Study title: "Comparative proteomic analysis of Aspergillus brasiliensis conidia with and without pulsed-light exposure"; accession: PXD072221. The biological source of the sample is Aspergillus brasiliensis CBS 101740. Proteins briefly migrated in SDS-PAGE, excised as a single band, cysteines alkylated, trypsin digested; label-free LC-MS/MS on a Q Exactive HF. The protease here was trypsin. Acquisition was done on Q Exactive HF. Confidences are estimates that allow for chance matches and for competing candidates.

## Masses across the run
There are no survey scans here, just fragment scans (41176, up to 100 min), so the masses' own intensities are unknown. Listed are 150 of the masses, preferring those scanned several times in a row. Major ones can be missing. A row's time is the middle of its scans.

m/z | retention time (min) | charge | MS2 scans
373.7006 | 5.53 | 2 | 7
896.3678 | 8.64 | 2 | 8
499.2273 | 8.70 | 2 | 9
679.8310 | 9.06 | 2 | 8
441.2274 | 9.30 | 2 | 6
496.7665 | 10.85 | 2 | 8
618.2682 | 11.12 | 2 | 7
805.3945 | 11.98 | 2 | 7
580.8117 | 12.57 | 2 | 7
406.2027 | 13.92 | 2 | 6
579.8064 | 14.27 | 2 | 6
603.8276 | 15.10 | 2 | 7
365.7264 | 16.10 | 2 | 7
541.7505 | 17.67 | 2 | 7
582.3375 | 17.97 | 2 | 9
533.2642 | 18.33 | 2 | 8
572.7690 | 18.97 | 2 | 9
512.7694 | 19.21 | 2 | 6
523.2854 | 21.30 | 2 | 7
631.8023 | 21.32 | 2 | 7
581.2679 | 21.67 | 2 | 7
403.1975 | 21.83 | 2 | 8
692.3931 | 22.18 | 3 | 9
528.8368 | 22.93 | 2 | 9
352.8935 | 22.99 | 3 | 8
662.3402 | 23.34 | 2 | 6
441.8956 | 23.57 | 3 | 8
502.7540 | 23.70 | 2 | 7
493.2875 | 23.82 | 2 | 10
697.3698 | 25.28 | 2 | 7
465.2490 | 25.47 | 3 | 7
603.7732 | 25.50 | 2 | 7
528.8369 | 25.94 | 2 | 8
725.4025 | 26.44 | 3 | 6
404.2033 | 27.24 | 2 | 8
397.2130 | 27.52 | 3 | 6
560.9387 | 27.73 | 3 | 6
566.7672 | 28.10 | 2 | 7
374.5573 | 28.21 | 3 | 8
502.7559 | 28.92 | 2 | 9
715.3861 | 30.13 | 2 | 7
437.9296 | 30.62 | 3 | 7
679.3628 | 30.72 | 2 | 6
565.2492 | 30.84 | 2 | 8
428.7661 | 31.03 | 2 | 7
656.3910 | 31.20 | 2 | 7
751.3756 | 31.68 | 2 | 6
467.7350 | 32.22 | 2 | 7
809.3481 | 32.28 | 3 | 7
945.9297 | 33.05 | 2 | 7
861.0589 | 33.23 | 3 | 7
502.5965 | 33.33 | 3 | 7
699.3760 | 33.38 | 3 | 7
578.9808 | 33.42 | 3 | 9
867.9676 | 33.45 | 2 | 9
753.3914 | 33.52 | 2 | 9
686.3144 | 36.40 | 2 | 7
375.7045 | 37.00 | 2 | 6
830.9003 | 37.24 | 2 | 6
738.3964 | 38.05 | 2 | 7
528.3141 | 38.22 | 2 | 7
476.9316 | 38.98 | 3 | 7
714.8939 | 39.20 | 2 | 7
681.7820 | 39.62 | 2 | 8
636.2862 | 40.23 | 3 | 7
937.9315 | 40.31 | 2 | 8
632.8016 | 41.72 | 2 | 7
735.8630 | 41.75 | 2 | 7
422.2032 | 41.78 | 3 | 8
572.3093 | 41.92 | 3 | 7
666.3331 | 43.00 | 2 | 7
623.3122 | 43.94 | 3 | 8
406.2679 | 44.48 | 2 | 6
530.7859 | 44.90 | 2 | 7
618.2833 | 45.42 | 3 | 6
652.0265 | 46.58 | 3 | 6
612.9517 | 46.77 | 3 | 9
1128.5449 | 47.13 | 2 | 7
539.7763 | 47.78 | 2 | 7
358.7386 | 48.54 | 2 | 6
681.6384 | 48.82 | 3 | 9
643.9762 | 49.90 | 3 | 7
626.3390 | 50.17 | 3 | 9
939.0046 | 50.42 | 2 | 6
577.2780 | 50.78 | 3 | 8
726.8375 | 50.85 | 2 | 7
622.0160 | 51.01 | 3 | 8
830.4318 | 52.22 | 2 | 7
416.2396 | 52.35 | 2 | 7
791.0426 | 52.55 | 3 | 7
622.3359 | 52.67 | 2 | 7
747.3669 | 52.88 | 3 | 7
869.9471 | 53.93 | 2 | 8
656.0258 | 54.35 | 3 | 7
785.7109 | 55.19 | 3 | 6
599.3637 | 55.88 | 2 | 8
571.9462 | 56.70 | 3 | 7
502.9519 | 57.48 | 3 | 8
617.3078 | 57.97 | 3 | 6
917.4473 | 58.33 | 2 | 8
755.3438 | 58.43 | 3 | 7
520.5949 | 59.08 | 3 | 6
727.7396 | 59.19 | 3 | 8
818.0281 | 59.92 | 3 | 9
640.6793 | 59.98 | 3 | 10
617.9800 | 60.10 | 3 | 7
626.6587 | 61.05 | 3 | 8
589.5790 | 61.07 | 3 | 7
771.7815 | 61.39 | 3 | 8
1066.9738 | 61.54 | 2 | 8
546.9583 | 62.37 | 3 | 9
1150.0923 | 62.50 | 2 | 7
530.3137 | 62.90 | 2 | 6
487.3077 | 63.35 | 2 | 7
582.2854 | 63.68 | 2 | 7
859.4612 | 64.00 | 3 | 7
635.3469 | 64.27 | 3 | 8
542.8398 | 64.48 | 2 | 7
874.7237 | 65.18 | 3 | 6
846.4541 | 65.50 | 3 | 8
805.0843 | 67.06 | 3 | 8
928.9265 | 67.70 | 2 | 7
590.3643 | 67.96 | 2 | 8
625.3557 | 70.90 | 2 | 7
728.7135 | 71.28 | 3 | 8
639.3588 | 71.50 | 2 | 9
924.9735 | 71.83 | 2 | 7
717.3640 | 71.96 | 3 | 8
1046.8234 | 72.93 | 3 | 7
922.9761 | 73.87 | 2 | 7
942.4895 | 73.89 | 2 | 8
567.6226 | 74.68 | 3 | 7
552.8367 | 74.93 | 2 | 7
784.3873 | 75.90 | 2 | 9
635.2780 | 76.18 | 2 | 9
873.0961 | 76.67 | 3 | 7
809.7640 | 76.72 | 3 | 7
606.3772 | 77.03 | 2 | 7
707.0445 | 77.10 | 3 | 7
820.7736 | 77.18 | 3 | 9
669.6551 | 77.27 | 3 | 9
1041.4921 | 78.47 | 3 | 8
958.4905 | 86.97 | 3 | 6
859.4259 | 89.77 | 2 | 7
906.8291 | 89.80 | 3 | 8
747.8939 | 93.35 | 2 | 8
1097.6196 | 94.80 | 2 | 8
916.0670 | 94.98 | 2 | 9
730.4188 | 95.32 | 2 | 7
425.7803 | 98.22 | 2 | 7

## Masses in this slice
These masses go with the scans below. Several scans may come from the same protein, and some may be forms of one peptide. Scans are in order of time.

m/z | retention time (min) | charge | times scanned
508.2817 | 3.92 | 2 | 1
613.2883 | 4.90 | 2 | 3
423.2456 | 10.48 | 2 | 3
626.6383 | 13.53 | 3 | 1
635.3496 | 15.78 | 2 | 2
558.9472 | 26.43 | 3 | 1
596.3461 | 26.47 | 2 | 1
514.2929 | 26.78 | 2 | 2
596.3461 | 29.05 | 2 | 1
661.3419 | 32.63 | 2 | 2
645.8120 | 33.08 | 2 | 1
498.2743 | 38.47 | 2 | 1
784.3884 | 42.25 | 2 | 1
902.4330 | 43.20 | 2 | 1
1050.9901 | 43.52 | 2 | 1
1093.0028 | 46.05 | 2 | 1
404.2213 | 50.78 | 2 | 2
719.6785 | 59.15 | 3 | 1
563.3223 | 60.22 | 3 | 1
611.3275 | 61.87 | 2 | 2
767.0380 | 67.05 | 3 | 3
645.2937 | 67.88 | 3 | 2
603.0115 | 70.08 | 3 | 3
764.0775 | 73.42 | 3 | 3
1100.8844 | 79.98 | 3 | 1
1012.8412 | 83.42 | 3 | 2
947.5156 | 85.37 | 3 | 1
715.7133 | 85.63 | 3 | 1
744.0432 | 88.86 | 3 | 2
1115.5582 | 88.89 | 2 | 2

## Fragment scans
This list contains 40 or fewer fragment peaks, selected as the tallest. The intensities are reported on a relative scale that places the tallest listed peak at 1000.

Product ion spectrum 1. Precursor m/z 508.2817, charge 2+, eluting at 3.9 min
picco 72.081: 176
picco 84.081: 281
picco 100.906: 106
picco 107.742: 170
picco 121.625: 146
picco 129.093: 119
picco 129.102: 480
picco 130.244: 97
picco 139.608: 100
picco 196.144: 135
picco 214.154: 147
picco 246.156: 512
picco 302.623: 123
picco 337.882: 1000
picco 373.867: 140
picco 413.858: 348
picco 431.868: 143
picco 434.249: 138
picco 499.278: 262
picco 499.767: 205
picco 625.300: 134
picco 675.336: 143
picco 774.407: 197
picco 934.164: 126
Labelled peaks: 246.156 y2; 675.336 y6; 774.407 y7; 214.154 a2; 499.278 precursor-H2O^2; 499.767 precursor-NH3^2; 72.081 imm V; 84.081 imm K-NH3
Putative peptide: QLVEKGDAR, probability 0.90
Source protein: 26S proteasome regulatory subunit RPN2 (ASPBRDRAFT_605661, A0A1L9UHK3)

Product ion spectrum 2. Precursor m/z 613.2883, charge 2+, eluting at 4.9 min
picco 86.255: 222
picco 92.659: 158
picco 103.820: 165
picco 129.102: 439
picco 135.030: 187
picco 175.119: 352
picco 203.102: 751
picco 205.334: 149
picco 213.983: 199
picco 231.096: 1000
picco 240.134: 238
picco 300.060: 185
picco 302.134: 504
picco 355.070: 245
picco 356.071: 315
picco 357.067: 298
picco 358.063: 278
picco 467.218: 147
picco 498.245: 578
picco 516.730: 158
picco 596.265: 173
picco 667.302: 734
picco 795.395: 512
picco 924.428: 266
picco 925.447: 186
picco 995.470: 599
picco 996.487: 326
Labelled peaks: 175.119 y1; 467.218 y3; 596.265 y4; 667.302 y5; 795.395 y6; 924.428 y7; 995.470 y8; 498.245 y8^2; 231.096 b2; 302.134 b3; 203.102 a2
Putative peptide: TEAEKAEYER, probability 0.99
Source protein: MGS-like domain-containing protein (ASPBRDRAFT_44222, A0A1L9UI06)

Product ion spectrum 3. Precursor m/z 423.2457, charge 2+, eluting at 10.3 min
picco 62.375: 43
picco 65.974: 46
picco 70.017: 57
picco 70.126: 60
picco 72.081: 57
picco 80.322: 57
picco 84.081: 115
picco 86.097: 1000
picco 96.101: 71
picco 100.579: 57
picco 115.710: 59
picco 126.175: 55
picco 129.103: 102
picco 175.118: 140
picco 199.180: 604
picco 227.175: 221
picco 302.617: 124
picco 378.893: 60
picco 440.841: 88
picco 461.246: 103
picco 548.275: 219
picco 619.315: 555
Labelled peaks: 175.118 y1; 461.246 y5; 548.275 y6; 619.315 y7; 227.175 b2; 199.180 a2; 86.097 imm L/I
Putative peptide: LLASGGTAR, probability 0.99
Source protein: MGS-like domain-containing protein (ASPBRDRAFT_44222, A0A1L9UI06)

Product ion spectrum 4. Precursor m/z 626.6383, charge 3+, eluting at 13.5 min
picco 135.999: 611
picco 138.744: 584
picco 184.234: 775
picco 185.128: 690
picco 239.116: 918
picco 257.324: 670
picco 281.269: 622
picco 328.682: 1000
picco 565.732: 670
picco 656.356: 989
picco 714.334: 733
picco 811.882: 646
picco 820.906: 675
Labelled peaks: 656.356 y5; 328.682 y5^2; 714.334 y12^2; 239.116 b2; 811.882 y14-NH3^2
Putative peptide: HTVIEGGEFHDPNNRR, probability 0.60
Source protein: Terrelysin (ASPBRDRAFT_197000, A0A1L9UF42), if the peptide is right

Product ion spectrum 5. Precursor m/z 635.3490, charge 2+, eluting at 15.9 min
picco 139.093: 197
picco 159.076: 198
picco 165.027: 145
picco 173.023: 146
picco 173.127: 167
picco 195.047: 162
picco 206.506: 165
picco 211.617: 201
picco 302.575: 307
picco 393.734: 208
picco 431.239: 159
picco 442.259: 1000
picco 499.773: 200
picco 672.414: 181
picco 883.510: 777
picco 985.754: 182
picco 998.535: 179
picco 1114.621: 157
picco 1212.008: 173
Labelled peaks: 431.239 y3; 672.414 y5; 393.734 y6^2; 883.510 y7; 442.259 y7^2; 998.535 y8; 499.773 y8^2; 159.076 b2
Putative peptide: ASIDPNKIQQR, probability 0.99
Source protein: Bactericidal permeability-increasing protein (ASPBRDRAFT_136066, A0A1L9U708)

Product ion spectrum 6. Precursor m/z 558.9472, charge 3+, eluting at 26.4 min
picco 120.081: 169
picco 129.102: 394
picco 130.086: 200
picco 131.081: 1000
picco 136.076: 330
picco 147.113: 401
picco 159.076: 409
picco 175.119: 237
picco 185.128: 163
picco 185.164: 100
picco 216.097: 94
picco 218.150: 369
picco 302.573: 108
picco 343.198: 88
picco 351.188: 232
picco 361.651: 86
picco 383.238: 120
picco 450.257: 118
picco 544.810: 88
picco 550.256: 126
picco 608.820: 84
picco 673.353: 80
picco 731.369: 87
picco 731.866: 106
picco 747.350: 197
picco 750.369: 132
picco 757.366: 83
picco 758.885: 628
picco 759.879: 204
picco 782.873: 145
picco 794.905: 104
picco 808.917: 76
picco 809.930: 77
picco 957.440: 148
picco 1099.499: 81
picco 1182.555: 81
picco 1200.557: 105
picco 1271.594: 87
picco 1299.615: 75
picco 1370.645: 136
Labelled peaks: 147.113 y1; 218.150 y2; 608.820 y11^2; 673.353 y12^2; 758.885 y14^2; 159.076 b2; 216.097 b3; 129.102 y1-H2O; 130.086 y1-NH3; 750.369 y14-NH3^2; 131.081 a2; 343.198 internal AATV
Putative peptide: SAGNEELREEAATVAK, probability 0.90
Source protein: Bactericidal permeability-increasing protein (ASPBRDRAFT_136066, A0A1L9U708)

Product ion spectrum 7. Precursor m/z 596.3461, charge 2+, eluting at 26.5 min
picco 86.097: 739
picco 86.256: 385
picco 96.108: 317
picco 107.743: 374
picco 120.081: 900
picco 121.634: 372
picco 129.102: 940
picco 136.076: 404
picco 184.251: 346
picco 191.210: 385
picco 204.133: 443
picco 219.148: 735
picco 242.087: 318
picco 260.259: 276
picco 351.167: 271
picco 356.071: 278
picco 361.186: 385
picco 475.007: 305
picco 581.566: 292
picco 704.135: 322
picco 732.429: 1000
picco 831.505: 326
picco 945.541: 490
Labelled peaks: 732.429 y7; 831.505 y8; 945.541 y9; 361.186 b3; 219.148 a2; 86.097 imm L/I; 120.081 imm F
Putative peptide: FVNVTLTGGKR, probability 0.65
Source protein: 40S ribosomal protein S30 (ASPBRDRAFT_190870, A0A1L9V0T8), if the peptide is right

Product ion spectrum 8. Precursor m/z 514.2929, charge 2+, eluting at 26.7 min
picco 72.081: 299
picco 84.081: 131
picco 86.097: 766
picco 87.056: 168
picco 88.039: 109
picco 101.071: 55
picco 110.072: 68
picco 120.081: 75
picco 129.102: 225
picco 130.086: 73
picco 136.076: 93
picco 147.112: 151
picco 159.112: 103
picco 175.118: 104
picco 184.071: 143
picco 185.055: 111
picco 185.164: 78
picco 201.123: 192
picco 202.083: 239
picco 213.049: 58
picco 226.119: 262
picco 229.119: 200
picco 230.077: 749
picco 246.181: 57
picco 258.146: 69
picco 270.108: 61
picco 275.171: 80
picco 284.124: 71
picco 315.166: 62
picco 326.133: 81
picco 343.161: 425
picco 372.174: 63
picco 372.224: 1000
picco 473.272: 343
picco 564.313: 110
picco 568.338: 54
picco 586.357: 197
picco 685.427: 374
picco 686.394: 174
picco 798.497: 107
Labelled peaks: 147.112 y1; 275.171 y2; 372.224 y3; 473.272 y4; 586.357 y5; 685.427 y6; 230.077 b2; 343.161 b3; 129.102 y1-H2O; 130.086 y1-NH3; 258.146 y2-NH3; 213.049 b2-NH3; 326.133 b3-NH3; 87.056 a1; 202.083 a2; 315.166 a3; 201.123 internal DI-CO; 226.119 internal PQ; 229.119 internal DI; 72.081 imm V; 84.081 imm K-NH3; 86.097 imm L/I; 88.039 imm D; 101.071 imm Q
Putative peptide: NDIVITPQK, probability 0.99
Source protein: MGS-like domain-containing protein (ASPBRDRAFT_44222, A0A1L9UI06)

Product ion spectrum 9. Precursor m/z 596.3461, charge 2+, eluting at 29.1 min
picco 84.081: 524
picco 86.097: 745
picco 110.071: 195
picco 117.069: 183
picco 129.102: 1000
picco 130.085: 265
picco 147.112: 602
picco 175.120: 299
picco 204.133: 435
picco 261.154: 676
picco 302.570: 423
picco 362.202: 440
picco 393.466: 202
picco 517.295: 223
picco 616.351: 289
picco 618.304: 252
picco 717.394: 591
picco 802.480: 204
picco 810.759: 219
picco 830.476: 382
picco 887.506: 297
Labelled peaks: 147.112 y1; 204.133 y2; 261.154 y3; 362.202 y4; 517.295 b4; 616.351 b5; 717.394 b6; 830.476 b7; 129.102 y1-H2O; 130.085 y1-NH3; 84.081 imm K-NH3; 86.097 imm L/I
Putative peptide: RFVNVTLTGGK, probability 0.99
Source protein: 40S ribosomal protein S30 (ASPBRDRAFT_190870, A0A1L9V0T8)

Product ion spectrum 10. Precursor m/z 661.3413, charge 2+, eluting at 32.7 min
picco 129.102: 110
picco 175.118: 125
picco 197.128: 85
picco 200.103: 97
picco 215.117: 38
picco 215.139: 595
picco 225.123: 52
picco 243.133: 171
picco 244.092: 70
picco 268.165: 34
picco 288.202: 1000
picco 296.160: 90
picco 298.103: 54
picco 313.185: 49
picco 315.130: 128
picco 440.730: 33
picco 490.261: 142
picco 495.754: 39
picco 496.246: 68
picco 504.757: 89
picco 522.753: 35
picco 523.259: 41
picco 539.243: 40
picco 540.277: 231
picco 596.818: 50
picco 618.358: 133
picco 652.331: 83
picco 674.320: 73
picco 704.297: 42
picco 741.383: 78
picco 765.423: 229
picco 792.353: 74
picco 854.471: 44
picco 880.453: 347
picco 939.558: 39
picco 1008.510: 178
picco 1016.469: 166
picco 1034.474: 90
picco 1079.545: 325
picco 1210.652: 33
Labelled peaks: 175.118 y1; 288.202 y2; 490.261 y4; 618.358 y5; 765.423 y6; 880.453 y7; 440.730 y7^2; 1008.510 y8; 504.757 y8^2; 1079.545 y9; 540.277 y9^2; 596.818 y10^2; 243.133 b2; 1034.474 b9; 495.754 y8-H2O^2; 496.246 y8-NH3^2; 225.123 b2-H2O; 296.160 b3-H2O; 539.243 b5-H2O; 1016.469 b9-H2O; 215.139 a2; 652.331 precursor-H2O^2; 200.103 internal AQ; 244.092 internal QD; 313.185 internal IAQ; 315.130 internal AQD
Putative peptide: EIAQDFKSDLR, probability 0.99
Source protein: Histone H3 (ASPBRDRAFT_53699, A0A1L9UPN5)

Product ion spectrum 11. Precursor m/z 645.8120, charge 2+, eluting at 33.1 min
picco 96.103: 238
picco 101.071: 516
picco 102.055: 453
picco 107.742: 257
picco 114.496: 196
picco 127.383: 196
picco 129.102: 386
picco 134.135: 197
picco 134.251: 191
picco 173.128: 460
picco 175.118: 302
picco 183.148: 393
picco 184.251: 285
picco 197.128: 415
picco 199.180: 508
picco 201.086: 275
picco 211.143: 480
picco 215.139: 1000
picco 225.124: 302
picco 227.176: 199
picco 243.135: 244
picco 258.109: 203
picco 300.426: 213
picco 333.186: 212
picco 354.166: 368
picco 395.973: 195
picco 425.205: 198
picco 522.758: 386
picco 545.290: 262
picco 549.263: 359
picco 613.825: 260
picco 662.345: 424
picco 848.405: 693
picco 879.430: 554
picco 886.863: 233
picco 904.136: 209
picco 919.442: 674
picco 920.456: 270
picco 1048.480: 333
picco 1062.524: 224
Labelled peaks: 175.118 y1; 333.186 y3; 549.263 y5; 662.345 y6; 848.405 y8; 919.442 y9; 1048.480 y10; 243.135 b2; 225.124 b2-H2O; 354.166 b3-H2O; 425.205 b4-H2O; 102.055 a1; 215.139 a2; 201.086 internal EA; 258.109 internal EAG
Putative peptide: ELEAGEITDASR, probability 0.99
Source protein: MGS-like domain-containing protein (ASPBRDRAFT_44222, A0A1L9UI06)

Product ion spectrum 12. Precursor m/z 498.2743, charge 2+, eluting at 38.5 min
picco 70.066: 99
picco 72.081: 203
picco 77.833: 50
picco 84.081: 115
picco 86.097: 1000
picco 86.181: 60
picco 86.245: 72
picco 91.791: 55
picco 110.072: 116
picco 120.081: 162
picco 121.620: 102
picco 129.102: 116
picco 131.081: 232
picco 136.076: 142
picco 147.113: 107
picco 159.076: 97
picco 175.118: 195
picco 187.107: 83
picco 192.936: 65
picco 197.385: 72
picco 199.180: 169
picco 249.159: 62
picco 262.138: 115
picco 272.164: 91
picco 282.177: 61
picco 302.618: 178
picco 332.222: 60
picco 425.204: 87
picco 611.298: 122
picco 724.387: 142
Labelled peaks: 147.113 y1; 262.138 y2; 425.204 y3; 611.298 y5; 724.387 y6; 159.076 b2; 272.164 b3; 129.102 y1-H2O; 131.081 a2; 187.107 internal SV; 72.081 imm V; 84.081 imm K-NH3; 86.097 imm L/I; 136.076 imm Y
Putative peptide: SAILSVYDK, probability 0.99
Source protein: MGS-like domain-containing protein (ASPBRDRAFT_44222, A0A1L9UI06)

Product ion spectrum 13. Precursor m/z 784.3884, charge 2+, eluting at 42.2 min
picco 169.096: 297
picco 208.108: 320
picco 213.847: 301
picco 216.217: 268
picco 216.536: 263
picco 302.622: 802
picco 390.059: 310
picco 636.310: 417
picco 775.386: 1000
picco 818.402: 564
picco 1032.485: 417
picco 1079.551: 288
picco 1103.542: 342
Labelled peaks: 818.402 y7; 1032.485 y9; 1103.542 y10; 636.310 y12^2; 208.108 b2-H2O; 775.386 precursor-H2O^2; 169.096 internal PA
Putative peptide: QPAPAADVAESLQDR, probability 0.90
Source protein: 26S proteasome regulatory subunit RPN2 (ASPBRDRAFT_605661, A0A1L9UHK3)

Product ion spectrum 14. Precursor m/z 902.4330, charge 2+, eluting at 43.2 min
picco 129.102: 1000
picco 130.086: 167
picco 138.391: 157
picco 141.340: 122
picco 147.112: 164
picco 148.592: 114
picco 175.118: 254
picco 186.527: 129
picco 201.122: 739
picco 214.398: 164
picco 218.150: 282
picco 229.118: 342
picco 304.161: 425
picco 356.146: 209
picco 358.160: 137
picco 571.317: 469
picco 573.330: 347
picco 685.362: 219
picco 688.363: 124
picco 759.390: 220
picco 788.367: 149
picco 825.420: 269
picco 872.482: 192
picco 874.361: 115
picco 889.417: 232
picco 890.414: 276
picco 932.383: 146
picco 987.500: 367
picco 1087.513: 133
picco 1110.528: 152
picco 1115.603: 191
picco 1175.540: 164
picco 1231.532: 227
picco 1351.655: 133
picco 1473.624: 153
Labelled peaks: 147.112 y1; 218.150 y2; 573.330 y5; 688.363 y6; 759.390 y7; 872.482 y8; 987.500 y9; 1115.603 y10; 788.367 y14^2; 229.118 b2; 358.160 b3; 932.383 b8; 1231.532 b11; 1473.624 b13; 129.102 y1-H2O; 130.086 y1-NH3; 201.122 a2
Putative peptide: DIESDEKDLADQNIAK, probability 0.99
Source protein: MGS-like domain-containing protein (ASPBRDRAFT_44222, A0A1L9UI06)
Probable co-eluting peptide: LKPEEYQGGTFTISNM[+15.9949]GM[+15.9949]NPAVER [z=3] - 175.118 y1; 304.161 y2; 571.317 y5; 685.362 y6; 889.417 y8; 1351.655 b12

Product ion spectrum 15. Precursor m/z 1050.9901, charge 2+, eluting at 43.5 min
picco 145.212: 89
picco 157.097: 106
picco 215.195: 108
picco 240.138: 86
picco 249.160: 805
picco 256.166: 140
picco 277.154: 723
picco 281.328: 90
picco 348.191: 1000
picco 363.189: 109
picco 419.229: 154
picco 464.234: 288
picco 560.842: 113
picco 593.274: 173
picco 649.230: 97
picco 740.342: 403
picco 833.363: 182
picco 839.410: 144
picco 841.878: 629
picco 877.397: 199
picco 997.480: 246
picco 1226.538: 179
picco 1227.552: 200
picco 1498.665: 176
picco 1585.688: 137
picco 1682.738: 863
Labelled peaks: 363.189 y3; 464.234 y4; 593.274 y5; 740.342 y6; 839.410 y7; 997.480 y9; 1226.538 y11; 1498.665 y14; 1585.688 y15; 1682.738 y16; 841.878 y16^2; 877.397 y17^2; 277.154 b2; 348.191 b3; 419.229 b4; 833.363 y16-NH3^2; 249.160 a2; 256.166 internal IAA
Putative peptide: YIAAPSGSQNDSAVFETSEK, probability 0.99
Source protein: MGS-like domain-containing protein (ASPBRDRAFT_44222, A0A1L9UI06)

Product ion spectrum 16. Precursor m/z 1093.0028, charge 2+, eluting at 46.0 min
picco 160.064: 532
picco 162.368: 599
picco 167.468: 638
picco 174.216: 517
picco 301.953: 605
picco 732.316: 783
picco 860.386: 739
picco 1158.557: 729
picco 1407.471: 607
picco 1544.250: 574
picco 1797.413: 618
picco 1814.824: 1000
Labelled peaks: 732.316 y8; 860.386 y9; 1158.557 y12; 1814.824 y18
Putative peptide: ELQPSEEDVNAIQGAGADEGR, probability 0.60
Source protein: Bactericidal permeability-increasing protein (ASPBRDRAFT_136066, A0A1L9U708), if the peptide is right

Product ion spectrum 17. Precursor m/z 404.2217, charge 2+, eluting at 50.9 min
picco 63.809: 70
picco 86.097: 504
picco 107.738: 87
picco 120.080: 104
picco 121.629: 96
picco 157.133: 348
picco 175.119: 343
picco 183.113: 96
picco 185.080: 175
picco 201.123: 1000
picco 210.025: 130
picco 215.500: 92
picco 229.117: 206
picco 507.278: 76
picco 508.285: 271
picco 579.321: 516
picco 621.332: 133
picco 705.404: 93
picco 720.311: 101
Labelled peaks: 175.119 y1; 508.285 y4; 579.321 y5; 229.117 b2; 201.123 a2; 86.097 imm L/I; 120.080 imm F
Putative peptide: DLASFVR, probability 0.55
Source protein: Bactericidal permeability-increasing protein (ASPBRDRAFT_136066, A0A1L9U708), if the peptide is right

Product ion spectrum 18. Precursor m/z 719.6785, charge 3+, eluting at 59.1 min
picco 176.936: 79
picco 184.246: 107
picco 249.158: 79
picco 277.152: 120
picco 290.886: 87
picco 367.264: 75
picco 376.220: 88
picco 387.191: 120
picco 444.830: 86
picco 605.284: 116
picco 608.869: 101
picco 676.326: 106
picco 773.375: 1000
Labelled peaks: 605.284 y5; 676.326 y6; 773.375 y7; 387.191 y7^2; 277.152 b2; 376.220 b3; 249.158 a2
Putative peptide: YLVLQM[+15.9949]DENYVPAAEETR, probability 0.90
Source protein: MGS-like domain-containing protein (ASPBRDRAFT_44222, A0A1L9UI06)

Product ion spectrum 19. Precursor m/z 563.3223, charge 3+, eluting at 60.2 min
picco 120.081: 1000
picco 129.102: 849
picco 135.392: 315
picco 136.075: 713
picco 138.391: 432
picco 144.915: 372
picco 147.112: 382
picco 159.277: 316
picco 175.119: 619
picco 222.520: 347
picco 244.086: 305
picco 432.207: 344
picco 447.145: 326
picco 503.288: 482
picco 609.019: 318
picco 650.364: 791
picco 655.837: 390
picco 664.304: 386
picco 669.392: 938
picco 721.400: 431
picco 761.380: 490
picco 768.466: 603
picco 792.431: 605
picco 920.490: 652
Labelled peaks: 175.119 y1; 503.288 y4; 650.364 y5; 721.400 y6; 792.431 y7; 920.490 y8; 669.392 b6; 768.466 b7; 120.081 imm F
Putative peptide: KIAENIVQAAFTLNR, probability 0.99
Source protein: Bactericidal permeability-increasing protein (ASPBRDRAFT_136066, A0A1L9U708)

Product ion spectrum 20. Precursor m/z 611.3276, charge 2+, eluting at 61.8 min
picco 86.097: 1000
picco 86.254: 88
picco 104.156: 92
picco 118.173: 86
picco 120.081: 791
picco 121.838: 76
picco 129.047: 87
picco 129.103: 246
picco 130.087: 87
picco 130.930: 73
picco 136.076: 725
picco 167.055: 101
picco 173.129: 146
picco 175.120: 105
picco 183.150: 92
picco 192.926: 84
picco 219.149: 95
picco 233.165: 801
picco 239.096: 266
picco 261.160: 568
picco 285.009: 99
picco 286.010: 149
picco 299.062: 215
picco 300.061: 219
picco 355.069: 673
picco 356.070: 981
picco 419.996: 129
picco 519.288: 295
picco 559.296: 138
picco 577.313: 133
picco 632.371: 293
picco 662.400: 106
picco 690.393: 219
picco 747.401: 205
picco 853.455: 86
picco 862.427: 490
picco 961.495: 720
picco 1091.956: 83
Labelled peaks: 175.120 y1; 519.288 y5; 632.371 y6; 747.401 y7; 862.427 y8; 961.495 y9; 261.160 b2; 233.165 a2; 86.097 imm L/I; 120.081 imm F
Putative peptide: LFVDDLSTVGR, probability 0.99
Source protein: Bactericidal permeability-increasing protein (ASPBRDRAFT_136066, A0A1L9U708)

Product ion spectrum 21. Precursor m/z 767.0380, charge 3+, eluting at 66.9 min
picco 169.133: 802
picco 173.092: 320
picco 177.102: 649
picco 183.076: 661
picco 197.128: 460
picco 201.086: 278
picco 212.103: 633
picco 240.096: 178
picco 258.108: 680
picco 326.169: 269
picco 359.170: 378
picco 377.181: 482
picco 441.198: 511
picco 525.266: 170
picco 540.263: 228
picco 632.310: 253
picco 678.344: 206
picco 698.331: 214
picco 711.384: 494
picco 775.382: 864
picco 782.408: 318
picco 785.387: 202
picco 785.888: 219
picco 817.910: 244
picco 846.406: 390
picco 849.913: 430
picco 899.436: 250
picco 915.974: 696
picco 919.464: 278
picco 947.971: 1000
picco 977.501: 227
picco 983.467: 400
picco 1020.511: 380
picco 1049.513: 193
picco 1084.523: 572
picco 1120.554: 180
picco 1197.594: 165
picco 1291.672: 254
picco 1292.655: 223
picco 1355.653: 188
Labelled peaks: 775.382 y7; 846.406 y8; 983.467 y9; 1084.523 y10; 1197.594 y11; 1355.653 y13; 678.344 y13^2; 785.387 y15^2; 849.913 y16^2; 899.436 y17^2; 947.971 y18^2; 201.086 b2; 258.108 b3; 1291.672 y13-CH4SO; 817.910 y16-CH4SO^2; 915.974 y18-CH4SO^2; 183.076 b2-H2O; 240.096 b3-H2O; 173.092 a2; 169.133 internal PV-CO; 197.128 internal PV; 326.169 internal PVE; 441.198 internal PVED; 540.263 internal PVEDV; 785.888 y15^2 13C
Putative peptide: EAGFPVEDVSAITHAPEM[+15.9949]LGGR, probability 0.99
Source protein: MGS-like domain-containing protein (ASPBRDRAFT_44222, A0A1L9UI06)

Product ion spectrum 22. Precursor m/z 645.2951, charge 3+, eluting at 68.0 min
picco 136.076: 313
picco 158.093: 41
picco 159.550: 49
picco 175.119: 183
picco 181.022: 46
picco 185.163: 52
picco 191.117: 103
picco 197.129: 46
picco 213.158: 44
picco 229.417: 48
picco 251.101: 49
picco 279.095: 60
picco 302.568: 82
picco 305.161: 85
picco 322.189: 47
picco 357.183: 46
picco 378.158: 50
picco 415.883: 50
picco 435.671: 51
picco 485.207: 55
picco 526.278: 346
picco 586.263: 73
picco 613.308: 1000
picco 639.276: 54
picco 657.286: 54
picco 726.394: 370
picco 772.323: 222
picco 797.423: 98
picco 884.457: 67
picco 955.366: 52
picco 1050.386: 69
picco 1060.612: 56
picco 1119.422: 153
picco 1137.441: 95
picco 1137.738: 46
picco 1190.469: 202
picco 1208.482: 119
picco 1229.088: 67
Labelled peaks: 175.119 y1; 322.189 y2; 526.278 y4; 613.308 y5; 726.394 y6; 797.423 y7; 884.457 y8; 485.207 b4; 586.263 b5; 772.323 b7; 1137.441 b10; 1208.482 b11; 158.093 y1-NH3; 305.161 y2-NH3; 639.276 b6-H2O; 1119.422 b10-H2O; 1190.469 b11-H2O; 191.117 a2; 251.101 internal DY-CO; 279.095 internal DY; 136.076 imm Y
Putative peptide: AFEHTADYDSAISGFFR, probability 0.99
Source protein: MGS-like domain-containing protein (ASPBRDRAFT_44222, A0A1L9UI06)

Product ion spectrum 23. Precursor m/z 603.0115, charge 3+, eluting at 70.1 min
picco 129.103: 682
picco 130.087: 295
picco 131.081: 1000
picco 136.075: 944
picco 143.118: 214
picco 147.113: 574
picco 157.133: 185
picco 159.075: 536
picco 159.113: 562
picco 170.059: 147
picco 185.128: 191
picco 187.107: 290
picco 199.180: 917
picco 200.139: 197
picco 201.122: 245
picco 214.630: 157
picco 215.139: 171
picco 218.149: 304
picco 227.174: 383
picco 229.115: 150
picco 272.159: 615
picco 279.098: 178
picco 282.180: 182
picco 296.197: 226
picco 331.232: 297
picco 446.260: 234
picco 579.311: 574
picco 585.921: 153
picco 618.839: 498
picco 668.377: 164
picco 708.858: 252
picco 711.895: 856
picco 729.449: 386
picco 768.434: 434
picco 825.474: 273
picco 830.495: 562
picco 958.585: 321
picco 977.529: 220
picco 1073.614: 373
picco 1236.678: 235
Compared with scan 12, this peptide measures about 811.48 Da heavier. Recurring here: scan 12's b2, b3 and y1. Moved by the same mass: scan 12's y2 to 1073.614 (y10 here), y3 to 1236.678 (y11 here).
Labelled peaks: 147.113 y1; 218.149 y2; 331.232 y3; 446.260 y4; 729.449 y7; 830.495 y8; 958.585 y9; 1073.614 y10; 1236.678 y11; 618.839 y11^2; 668.377 y12^2; 711.895 y13^2; 768.434 y14^2; 159.075 b2; 272.159 b3; 977.529 b9; 129.103 y1-H2O; 130.087 y1-NH3; 200.139 y2-H2O; 201.122 y2-NH3; 214.630 y4-H2O^2; 131.081 a2; 157.133 internal AI-CO; 159.113 internal SV-CO; 185.128 internal AI; 187.107 internal SV; 199.180 internal IL-CO; 227.174 internal IL; 229.115 internal LD; 279.098 internal YD; 136.075 imm Y
Putative peptide: SAILSVYDKTGLLDLAK, probability 0.99
Source protein: MGS-like domain-containing protein (ASPBRDRAFT_44222, A0A1L9UI06)

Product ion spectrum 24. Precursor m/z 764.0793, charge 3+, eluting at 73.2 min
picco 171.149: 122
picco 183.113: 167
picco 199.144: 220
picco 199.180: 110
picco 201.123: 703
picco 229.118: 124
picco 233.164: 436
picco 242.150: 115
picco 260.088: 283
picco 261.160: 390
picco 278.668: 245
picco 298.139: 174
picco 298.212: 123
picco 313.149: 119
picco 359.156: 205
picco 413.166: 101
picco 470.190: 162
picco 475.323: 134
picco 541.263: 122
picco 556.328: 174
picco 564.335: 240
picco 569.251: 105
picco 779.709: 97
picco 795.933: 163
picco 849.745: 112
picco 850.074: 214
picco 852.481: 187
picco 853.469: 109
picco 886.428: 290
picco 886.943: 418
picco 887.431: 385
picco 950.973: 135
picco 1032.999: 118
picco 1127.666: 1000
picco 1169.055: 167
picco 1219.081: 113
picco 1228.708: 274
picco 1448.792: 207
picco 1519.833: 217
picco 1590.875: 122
Labelled peaks: 475.323 y4; 1127.666 y10; 564.335 y10^2; 1228.708 y11; 1448.792 y13; 1519.833 y14; 1590.875 y15; 795.933 y15^2; 852.481 y16^2; 229.118 b2; 298.139 b3-H2O; 413.166 b4-H2O; 470.190 b5-H2O; 569.251 b6-H2O; 201.123 a2; 260.088 internal SDG; 359.156 internal VSDG
Putative peptide: EVSDGVIAAGYTPEALEILSKK, probability 0.90
Source protein: MGS-like domain-containing protein (ASPBRDRAFT_44222, A0A1L9UI06)

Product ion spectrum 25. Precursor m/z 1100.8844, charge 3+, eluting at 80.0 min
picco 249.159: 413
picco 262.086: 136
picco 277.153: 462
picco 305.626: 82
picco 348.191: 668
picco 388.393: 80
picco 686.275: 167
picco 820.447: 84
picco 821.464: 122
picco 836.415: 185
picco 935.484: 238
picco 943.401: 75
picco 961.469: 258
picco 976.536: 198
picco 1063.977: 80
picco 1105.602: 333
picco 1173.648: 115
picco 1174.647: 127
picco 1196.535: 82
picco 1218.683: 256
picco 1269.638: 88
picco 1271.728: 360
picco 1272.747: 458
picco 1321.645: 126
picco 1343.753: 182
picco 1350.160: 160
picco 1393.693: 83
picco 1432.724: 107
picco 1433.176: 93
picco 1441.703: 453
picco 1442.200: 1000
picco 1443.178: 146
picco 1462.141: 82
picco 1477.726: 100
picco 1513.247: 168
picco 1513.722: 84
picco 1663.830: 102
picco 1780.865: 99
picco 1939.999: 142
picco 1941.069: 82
Compared with scan 15, the neutral mass is about 1199.67 Da heavier. Recurring here: scan 15's b2 and b3. Moved by the same mass, divided by the ion's charge: that scan's y6 to 1939.999 (y17 here), y16^2 to 1441.703 (y27^2 here).
Labelled peaks: 836.415 y7; 935.484 y8; 1105.602 y10; 1218.683 y11; 1939.999 y17; 1441.703 y27^2; 277.153 b2; 348.191 b3; 1513.247 b29^2; 1432.724 y27-H2O^2; 1433.176 y27-NH3^2; 249.159 a2; 1442.200 y27^2 13C
Putative peptide: YIAAPSGSQNDSAVFETSEKLGIVFVEQGTR, probability 0.90
Source protein: MGS-like domain-containing protein (ASPBRDRAFT_44222, A0A1L9UI06)

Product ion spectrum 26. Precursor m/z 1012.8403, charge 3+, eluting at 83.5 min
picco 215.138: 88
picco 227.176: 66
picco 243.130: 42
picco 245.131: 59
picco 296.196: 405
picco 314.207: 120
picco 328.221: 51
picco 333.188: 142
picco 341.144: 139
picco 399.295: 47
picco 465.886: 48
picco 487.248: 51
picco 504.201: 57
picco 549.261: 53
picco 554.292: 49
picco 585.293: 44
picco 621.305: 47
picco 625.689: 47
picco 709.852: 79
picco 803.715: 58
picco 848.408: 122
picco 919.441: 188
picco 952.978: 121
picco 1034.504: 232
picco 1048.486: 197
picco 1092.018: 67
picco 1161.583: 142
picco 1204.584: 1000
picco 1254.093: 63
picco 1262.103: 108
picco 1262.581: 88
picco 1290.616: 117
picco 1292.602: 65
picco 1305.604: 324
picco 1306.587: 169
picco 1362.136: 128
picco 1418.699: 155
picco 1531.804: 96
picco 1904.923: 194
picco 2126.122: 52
Against scan 11, this peptide measures about 1745.89 Da heavier. Recurring here: scan 11's y3, y5, y8, y9 and y10.
Labelled peaks: 333.188 y3; 549.261 y5; 848.408 y8; 919.441 y9; 1048.486 y10; 1161.583 y11; 1290.616 y12; 1418.699 y13; 709.852 y13^2; 1531.804 y14; 1904.923 y17; 952.978 y17^2; 1034.504 y18^2; 1092.018 y19^2; 1204.584 y21^2; 1262.103 y22^2; 1305.604 y23^2; 1362.136 y24^2; 314.207 b3; 296.196 b3-H2O; 215.138 internal TI; 227.176 internal IL; 328.221 internal TIL; 341.144 internal DPQ
Putative peptide: VTILSDPQDYPEFLKELEAGEITDASR, probability 0.99
Source protein: MGS-like domain-containing protein (ASPBRDRAFT_44222, A0A1L9UI06)

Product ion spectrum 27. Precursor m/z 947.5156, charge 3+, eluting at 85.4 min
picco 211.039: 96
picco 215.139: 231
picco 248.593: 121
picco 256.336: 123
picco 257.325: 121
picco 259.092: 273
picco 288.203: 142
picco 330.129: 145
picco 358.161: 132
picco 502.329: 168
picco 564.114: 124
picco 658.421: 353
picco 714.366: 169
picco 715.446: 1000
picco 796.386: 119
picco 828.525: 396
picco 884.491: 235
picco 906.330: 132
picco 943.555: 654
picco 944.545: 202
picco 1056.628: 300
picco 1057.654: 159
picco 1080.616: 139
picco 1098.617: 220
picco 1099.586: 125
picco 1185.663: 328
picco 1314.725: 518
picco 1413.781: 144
Labelled peaks: 288.203 y2; 502.329 y4; 658.421 y6; 715.446 y7; 828.525 y8; 943.555 y9; 1056.628 y10; 1185.663 y11; 1314.725 y12; 1413.781 y13; 884.491 b8; 1098.617 b10; 714.366 b13^2; 1080.616 b10-H2O; 215.139 internal TI; 259.092 internal EE; 330.129 internal EEA; 358.161 internal VEE
Putative peptide: ETVNKVNVTIEEAVEEIDIGGVTLLR, probability 0.90
Source protein: MGS-like domain-containing protein (ASPBRDRAFT_44222, A0A1L9UI06)

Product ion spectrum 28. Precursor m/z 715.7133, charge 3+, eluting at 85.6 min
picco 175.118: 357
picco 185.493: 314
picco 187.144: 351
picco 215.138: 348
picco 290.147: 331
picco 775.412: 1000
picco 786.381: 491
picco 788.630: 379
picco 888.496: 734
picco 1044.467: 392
Labelled peaks: 187.144 y3^2; 775.412 y7; 888.496 y8; 786.381 b7; 1044.467 b9; 215.138 internal TL
Putative peptide: LGQC[+57.0215]DVIEEVIIGEDTLIK with an M+1 precursor, probability 0.90
Source protein: T-complex protein 1 subunit beta (ASPBRDRAFT_172219, A0A1L9UTF2)

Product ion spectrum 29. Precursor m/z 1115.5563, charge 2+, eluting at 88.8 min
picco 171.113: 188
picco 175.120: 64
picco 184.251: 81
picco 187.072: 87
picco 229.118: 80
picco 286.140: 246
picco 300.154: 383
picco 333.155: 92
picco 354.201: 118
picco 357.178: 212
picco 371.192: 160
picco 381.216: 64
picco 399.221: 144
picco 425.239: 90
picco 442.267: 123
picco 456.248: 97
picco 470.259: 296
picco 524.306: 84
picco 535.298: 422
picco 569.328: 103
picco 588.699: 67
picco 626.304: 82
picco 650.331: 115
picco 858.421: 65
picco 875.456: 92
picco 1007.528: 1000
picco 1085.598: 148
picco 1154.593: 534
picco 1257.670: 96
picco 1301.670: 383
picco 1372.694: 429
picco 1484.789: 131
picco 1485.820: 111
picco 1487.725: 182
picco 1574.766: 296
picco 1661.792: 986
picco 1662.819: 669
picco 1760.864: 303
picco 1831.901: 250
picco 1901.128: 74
Labelled peaks: 175.120 y1; 535.298 y4; 650.331 y5; 1007.528 y8; 1154.593 y9; 1301.670 y10; 1372.694 y11; 1487.725 y12; 1574.766 y13; 1661.792 y14; 1760.864 y15; 1831.901 y16; 171.113 b2; 300.154 b3; 399.221 b4; 470.259 b5; 569.328 b6; 858.421 b9; 381.216 b4-H2O; 442.267 a5; 187.072 internal GE; 229.118 internal EV; 286.140 internal GEV; 357.178 internal GEVA
Putative peptide: LGEVAVSSDAFFPFIDNVFR, probability 0.90
Source protein: MGS-like domain-containing protein (ASPBRDRAFT_44222, A0A1L9UI06)

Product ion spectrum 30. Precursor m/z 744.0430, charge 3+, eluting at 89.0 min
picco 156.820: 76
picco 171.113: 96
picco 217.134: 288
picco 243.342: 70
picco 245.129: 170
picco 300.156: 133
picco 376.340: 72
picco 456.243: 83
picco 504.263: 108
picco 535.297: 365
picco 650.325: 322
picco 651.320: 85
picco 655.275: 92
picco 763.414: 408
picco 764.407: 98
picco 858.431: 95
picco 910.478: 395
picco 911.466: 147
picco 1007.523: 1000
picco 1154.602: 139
Same neutral mass as scan 29, at another charge and at about the same time. The peaks in common include that scan's b2, b3, b9, y4, y5, y8 and y9.
Labelled peaks: 535.297 y4; 650.325 y5; 763.414 y6; 910.478 y7; 1007.523 y8; 504.263 y8^2; 1154.602 y9; 171.113 b2; 300.156 b3; 858.431 b9; 217.134 internal FP-CO; 245.129 internal FP
Putative peptide: LGEVAVSSDAFFPFIDNVFR, probability 0.90
Source protein: MGS-like domain-containing protein (ASPBRDRAFT_44222, A0A1L9UI06)

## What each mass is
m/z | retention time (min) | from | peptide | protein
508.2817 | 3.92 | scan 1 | QLVEKGDAR | 26S proteasome regulatory subunit RPN2 (A0A1L9UHK3)
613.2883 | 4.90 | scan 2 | TEAEKAEYER | MGS-like domain-containing protein (A0A1L9UI06)
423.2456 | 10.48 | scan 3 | LLASGGTAR | MGS-like domain-containing protein (A0A1L9UI06)
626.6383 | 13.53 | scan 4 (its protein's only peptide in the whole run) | HTVIEGGEFHDPNNRR (uncertain) | Terrelysin (A0A1L9UF42), if the peptide is right (rests on one peptide)
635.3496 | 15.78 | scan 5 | ASIDPNKIQQR | Bactericidal permeability-increasing protein (A0A1L9U708)
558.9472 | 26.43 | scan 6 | SAGNEELREEAATVAK | Bactericidal permeability-increasing protein (A0A1L9U708)
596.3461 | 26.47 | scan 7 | FVNVTLTGGKR (uncertain) | 40S ribosomal protein S30 (A0A1L9V0T8), if the peptide is right
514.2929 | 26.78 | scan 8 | NDIVITPQK | MGS-like domain-containing protein (A0A1L9UI06)
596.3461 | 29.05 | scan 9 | RFVNVTLTGGK | 40S ribosomal protein S30 (A0A1L9V0T8)
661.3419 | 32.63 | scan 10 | EIAQDFKSDLR | Histone H3 (A0A1L9UPN5)
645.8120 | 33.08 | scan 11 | ELEAGEITDASR | MGS-like domain-containing protein (A0A1L9UI06)
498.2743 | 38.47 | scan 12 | SAILSVYDK | MGS-like domain-containing protein (A0A1L9UI06)
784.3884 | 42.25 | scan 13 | QPAPAADVAESLQDR | 26S proteasome regulatory subunit RPN2 (A0A1L9UHK3)
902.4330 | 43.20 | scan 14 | DIESDEKDLADQNIAK | MGS-like domain-containing protein (A0A1L9UI06)
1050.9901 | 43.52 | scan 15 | YIAAPSGSQNDSAVFETSEK | MGS-like domain-containing protein (A0A1L9UI06)
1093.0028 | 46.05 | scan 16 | ELQPSEEDVNAIQGAGADEGR (uncertain) | Bactericidal permeability-increasing protein (A0A1L9U708), if the peptide is right
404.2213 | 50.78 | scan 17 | DLASFVR (uncertain) | Bactericidal permeability-increasing protein (A0A1L9U708), if the peptide is right
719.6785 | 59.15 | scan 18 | YLVLQM[+15.9949]DENYVPAAEETR | MGS-like domain-containing protein (A0A1L9UI06)
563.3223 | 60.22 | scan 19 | KIAENIVQAAFTLNR | Bactericidal permeability-increasing protein (A0A1L9U708)
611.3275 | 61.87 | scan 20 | LFVDDLSTVGR | Bactericidal permeability-increasing protein (A0A1L9U708)
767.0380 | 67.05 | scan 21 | EAGFPVEDVSAITHAPEM[+15.9949]LGGR | MGS-like domain-containing protein (A0A1L9UI06)
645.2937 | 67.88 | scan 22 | AFEHTADYDSAISGFFR | MGS-like domain-containing protein (A0A1L9UI06)
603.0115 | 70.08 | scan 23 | SAILSVYDKTGLLDLAK | MGS-like domain-containing protein (A0A1L9UI06)
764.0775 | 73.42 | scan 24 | EVSDGVIAAGYTPEALEILSKK | MGS-like domain-containing protein (A0A1L9UI06)
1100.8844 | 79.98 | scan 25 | YIAAPSGSQNDSAVFETSEKLGIVFVEQGTR | MGS-like domain-containing protein (A0A1L9UI06)
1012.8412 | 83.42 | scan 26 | VTILSDPQDYPEFLKELEAGEITDASR | MGS-like domain-containing protein (A0A1L9UI06)
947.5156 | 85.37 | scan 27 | ETVNKVNVTIEEAVEEIDIGGVTLLR | MGS-like domain-containing protein (A0A1L9UI06)
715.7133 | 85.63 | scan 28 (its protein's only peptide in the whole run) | LGQC[+57.0215]DVIEEVIIGEDTLIK with an M+1 precursor | T-complex protein 1 subunit beta (A0A1L9UTF2) (rests on one peptide)
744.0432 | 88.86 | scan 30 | LGEVAVSSDAFFPFIDNVFR | MGS-like domain-containing protein (A0A1L9UI06)
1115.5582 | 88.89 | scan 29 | LGEVAVSSDAFFPFIDNVFR | MGS-like domain-containing protein (A0A1L9UI06)

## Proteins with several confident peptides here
- Scans 1 and 13: 2 peptides of 26S proteasome regulatory subunit RPN2 (ASPBRDRAFT_605661, A0A1L9UHK3). These scans cover residues 315-323 and 1084-1098 of its 1156 residues.
- Scans 2, 3, 8, 11, 12, 14, 15, 18, 21, 22, 23, 24, 25, 26, 27, 29 and 30: 16 peptides of MGS-like domain-containing protein (ASPBRDRAFT_44222, A0A1L9UI06). These scans cover residues 6-22, 31-39, 43-64, 80-95, 108-133, 142-168, 175-191, 335-356, 361-378, 390-398, 504-513, 534-553 and 561-591 of its 595 residues.
- Scans 5, 6, 19 and 20: 4 peptides of Bactericidal permeability-increasing protein (ASPBRDRAFT_136066, A0A1L9U708). These scans cover residues 110-120, 152-162, 203-218 and 621-635 of its 735 residues. Scans 16 and 17 may belong here too.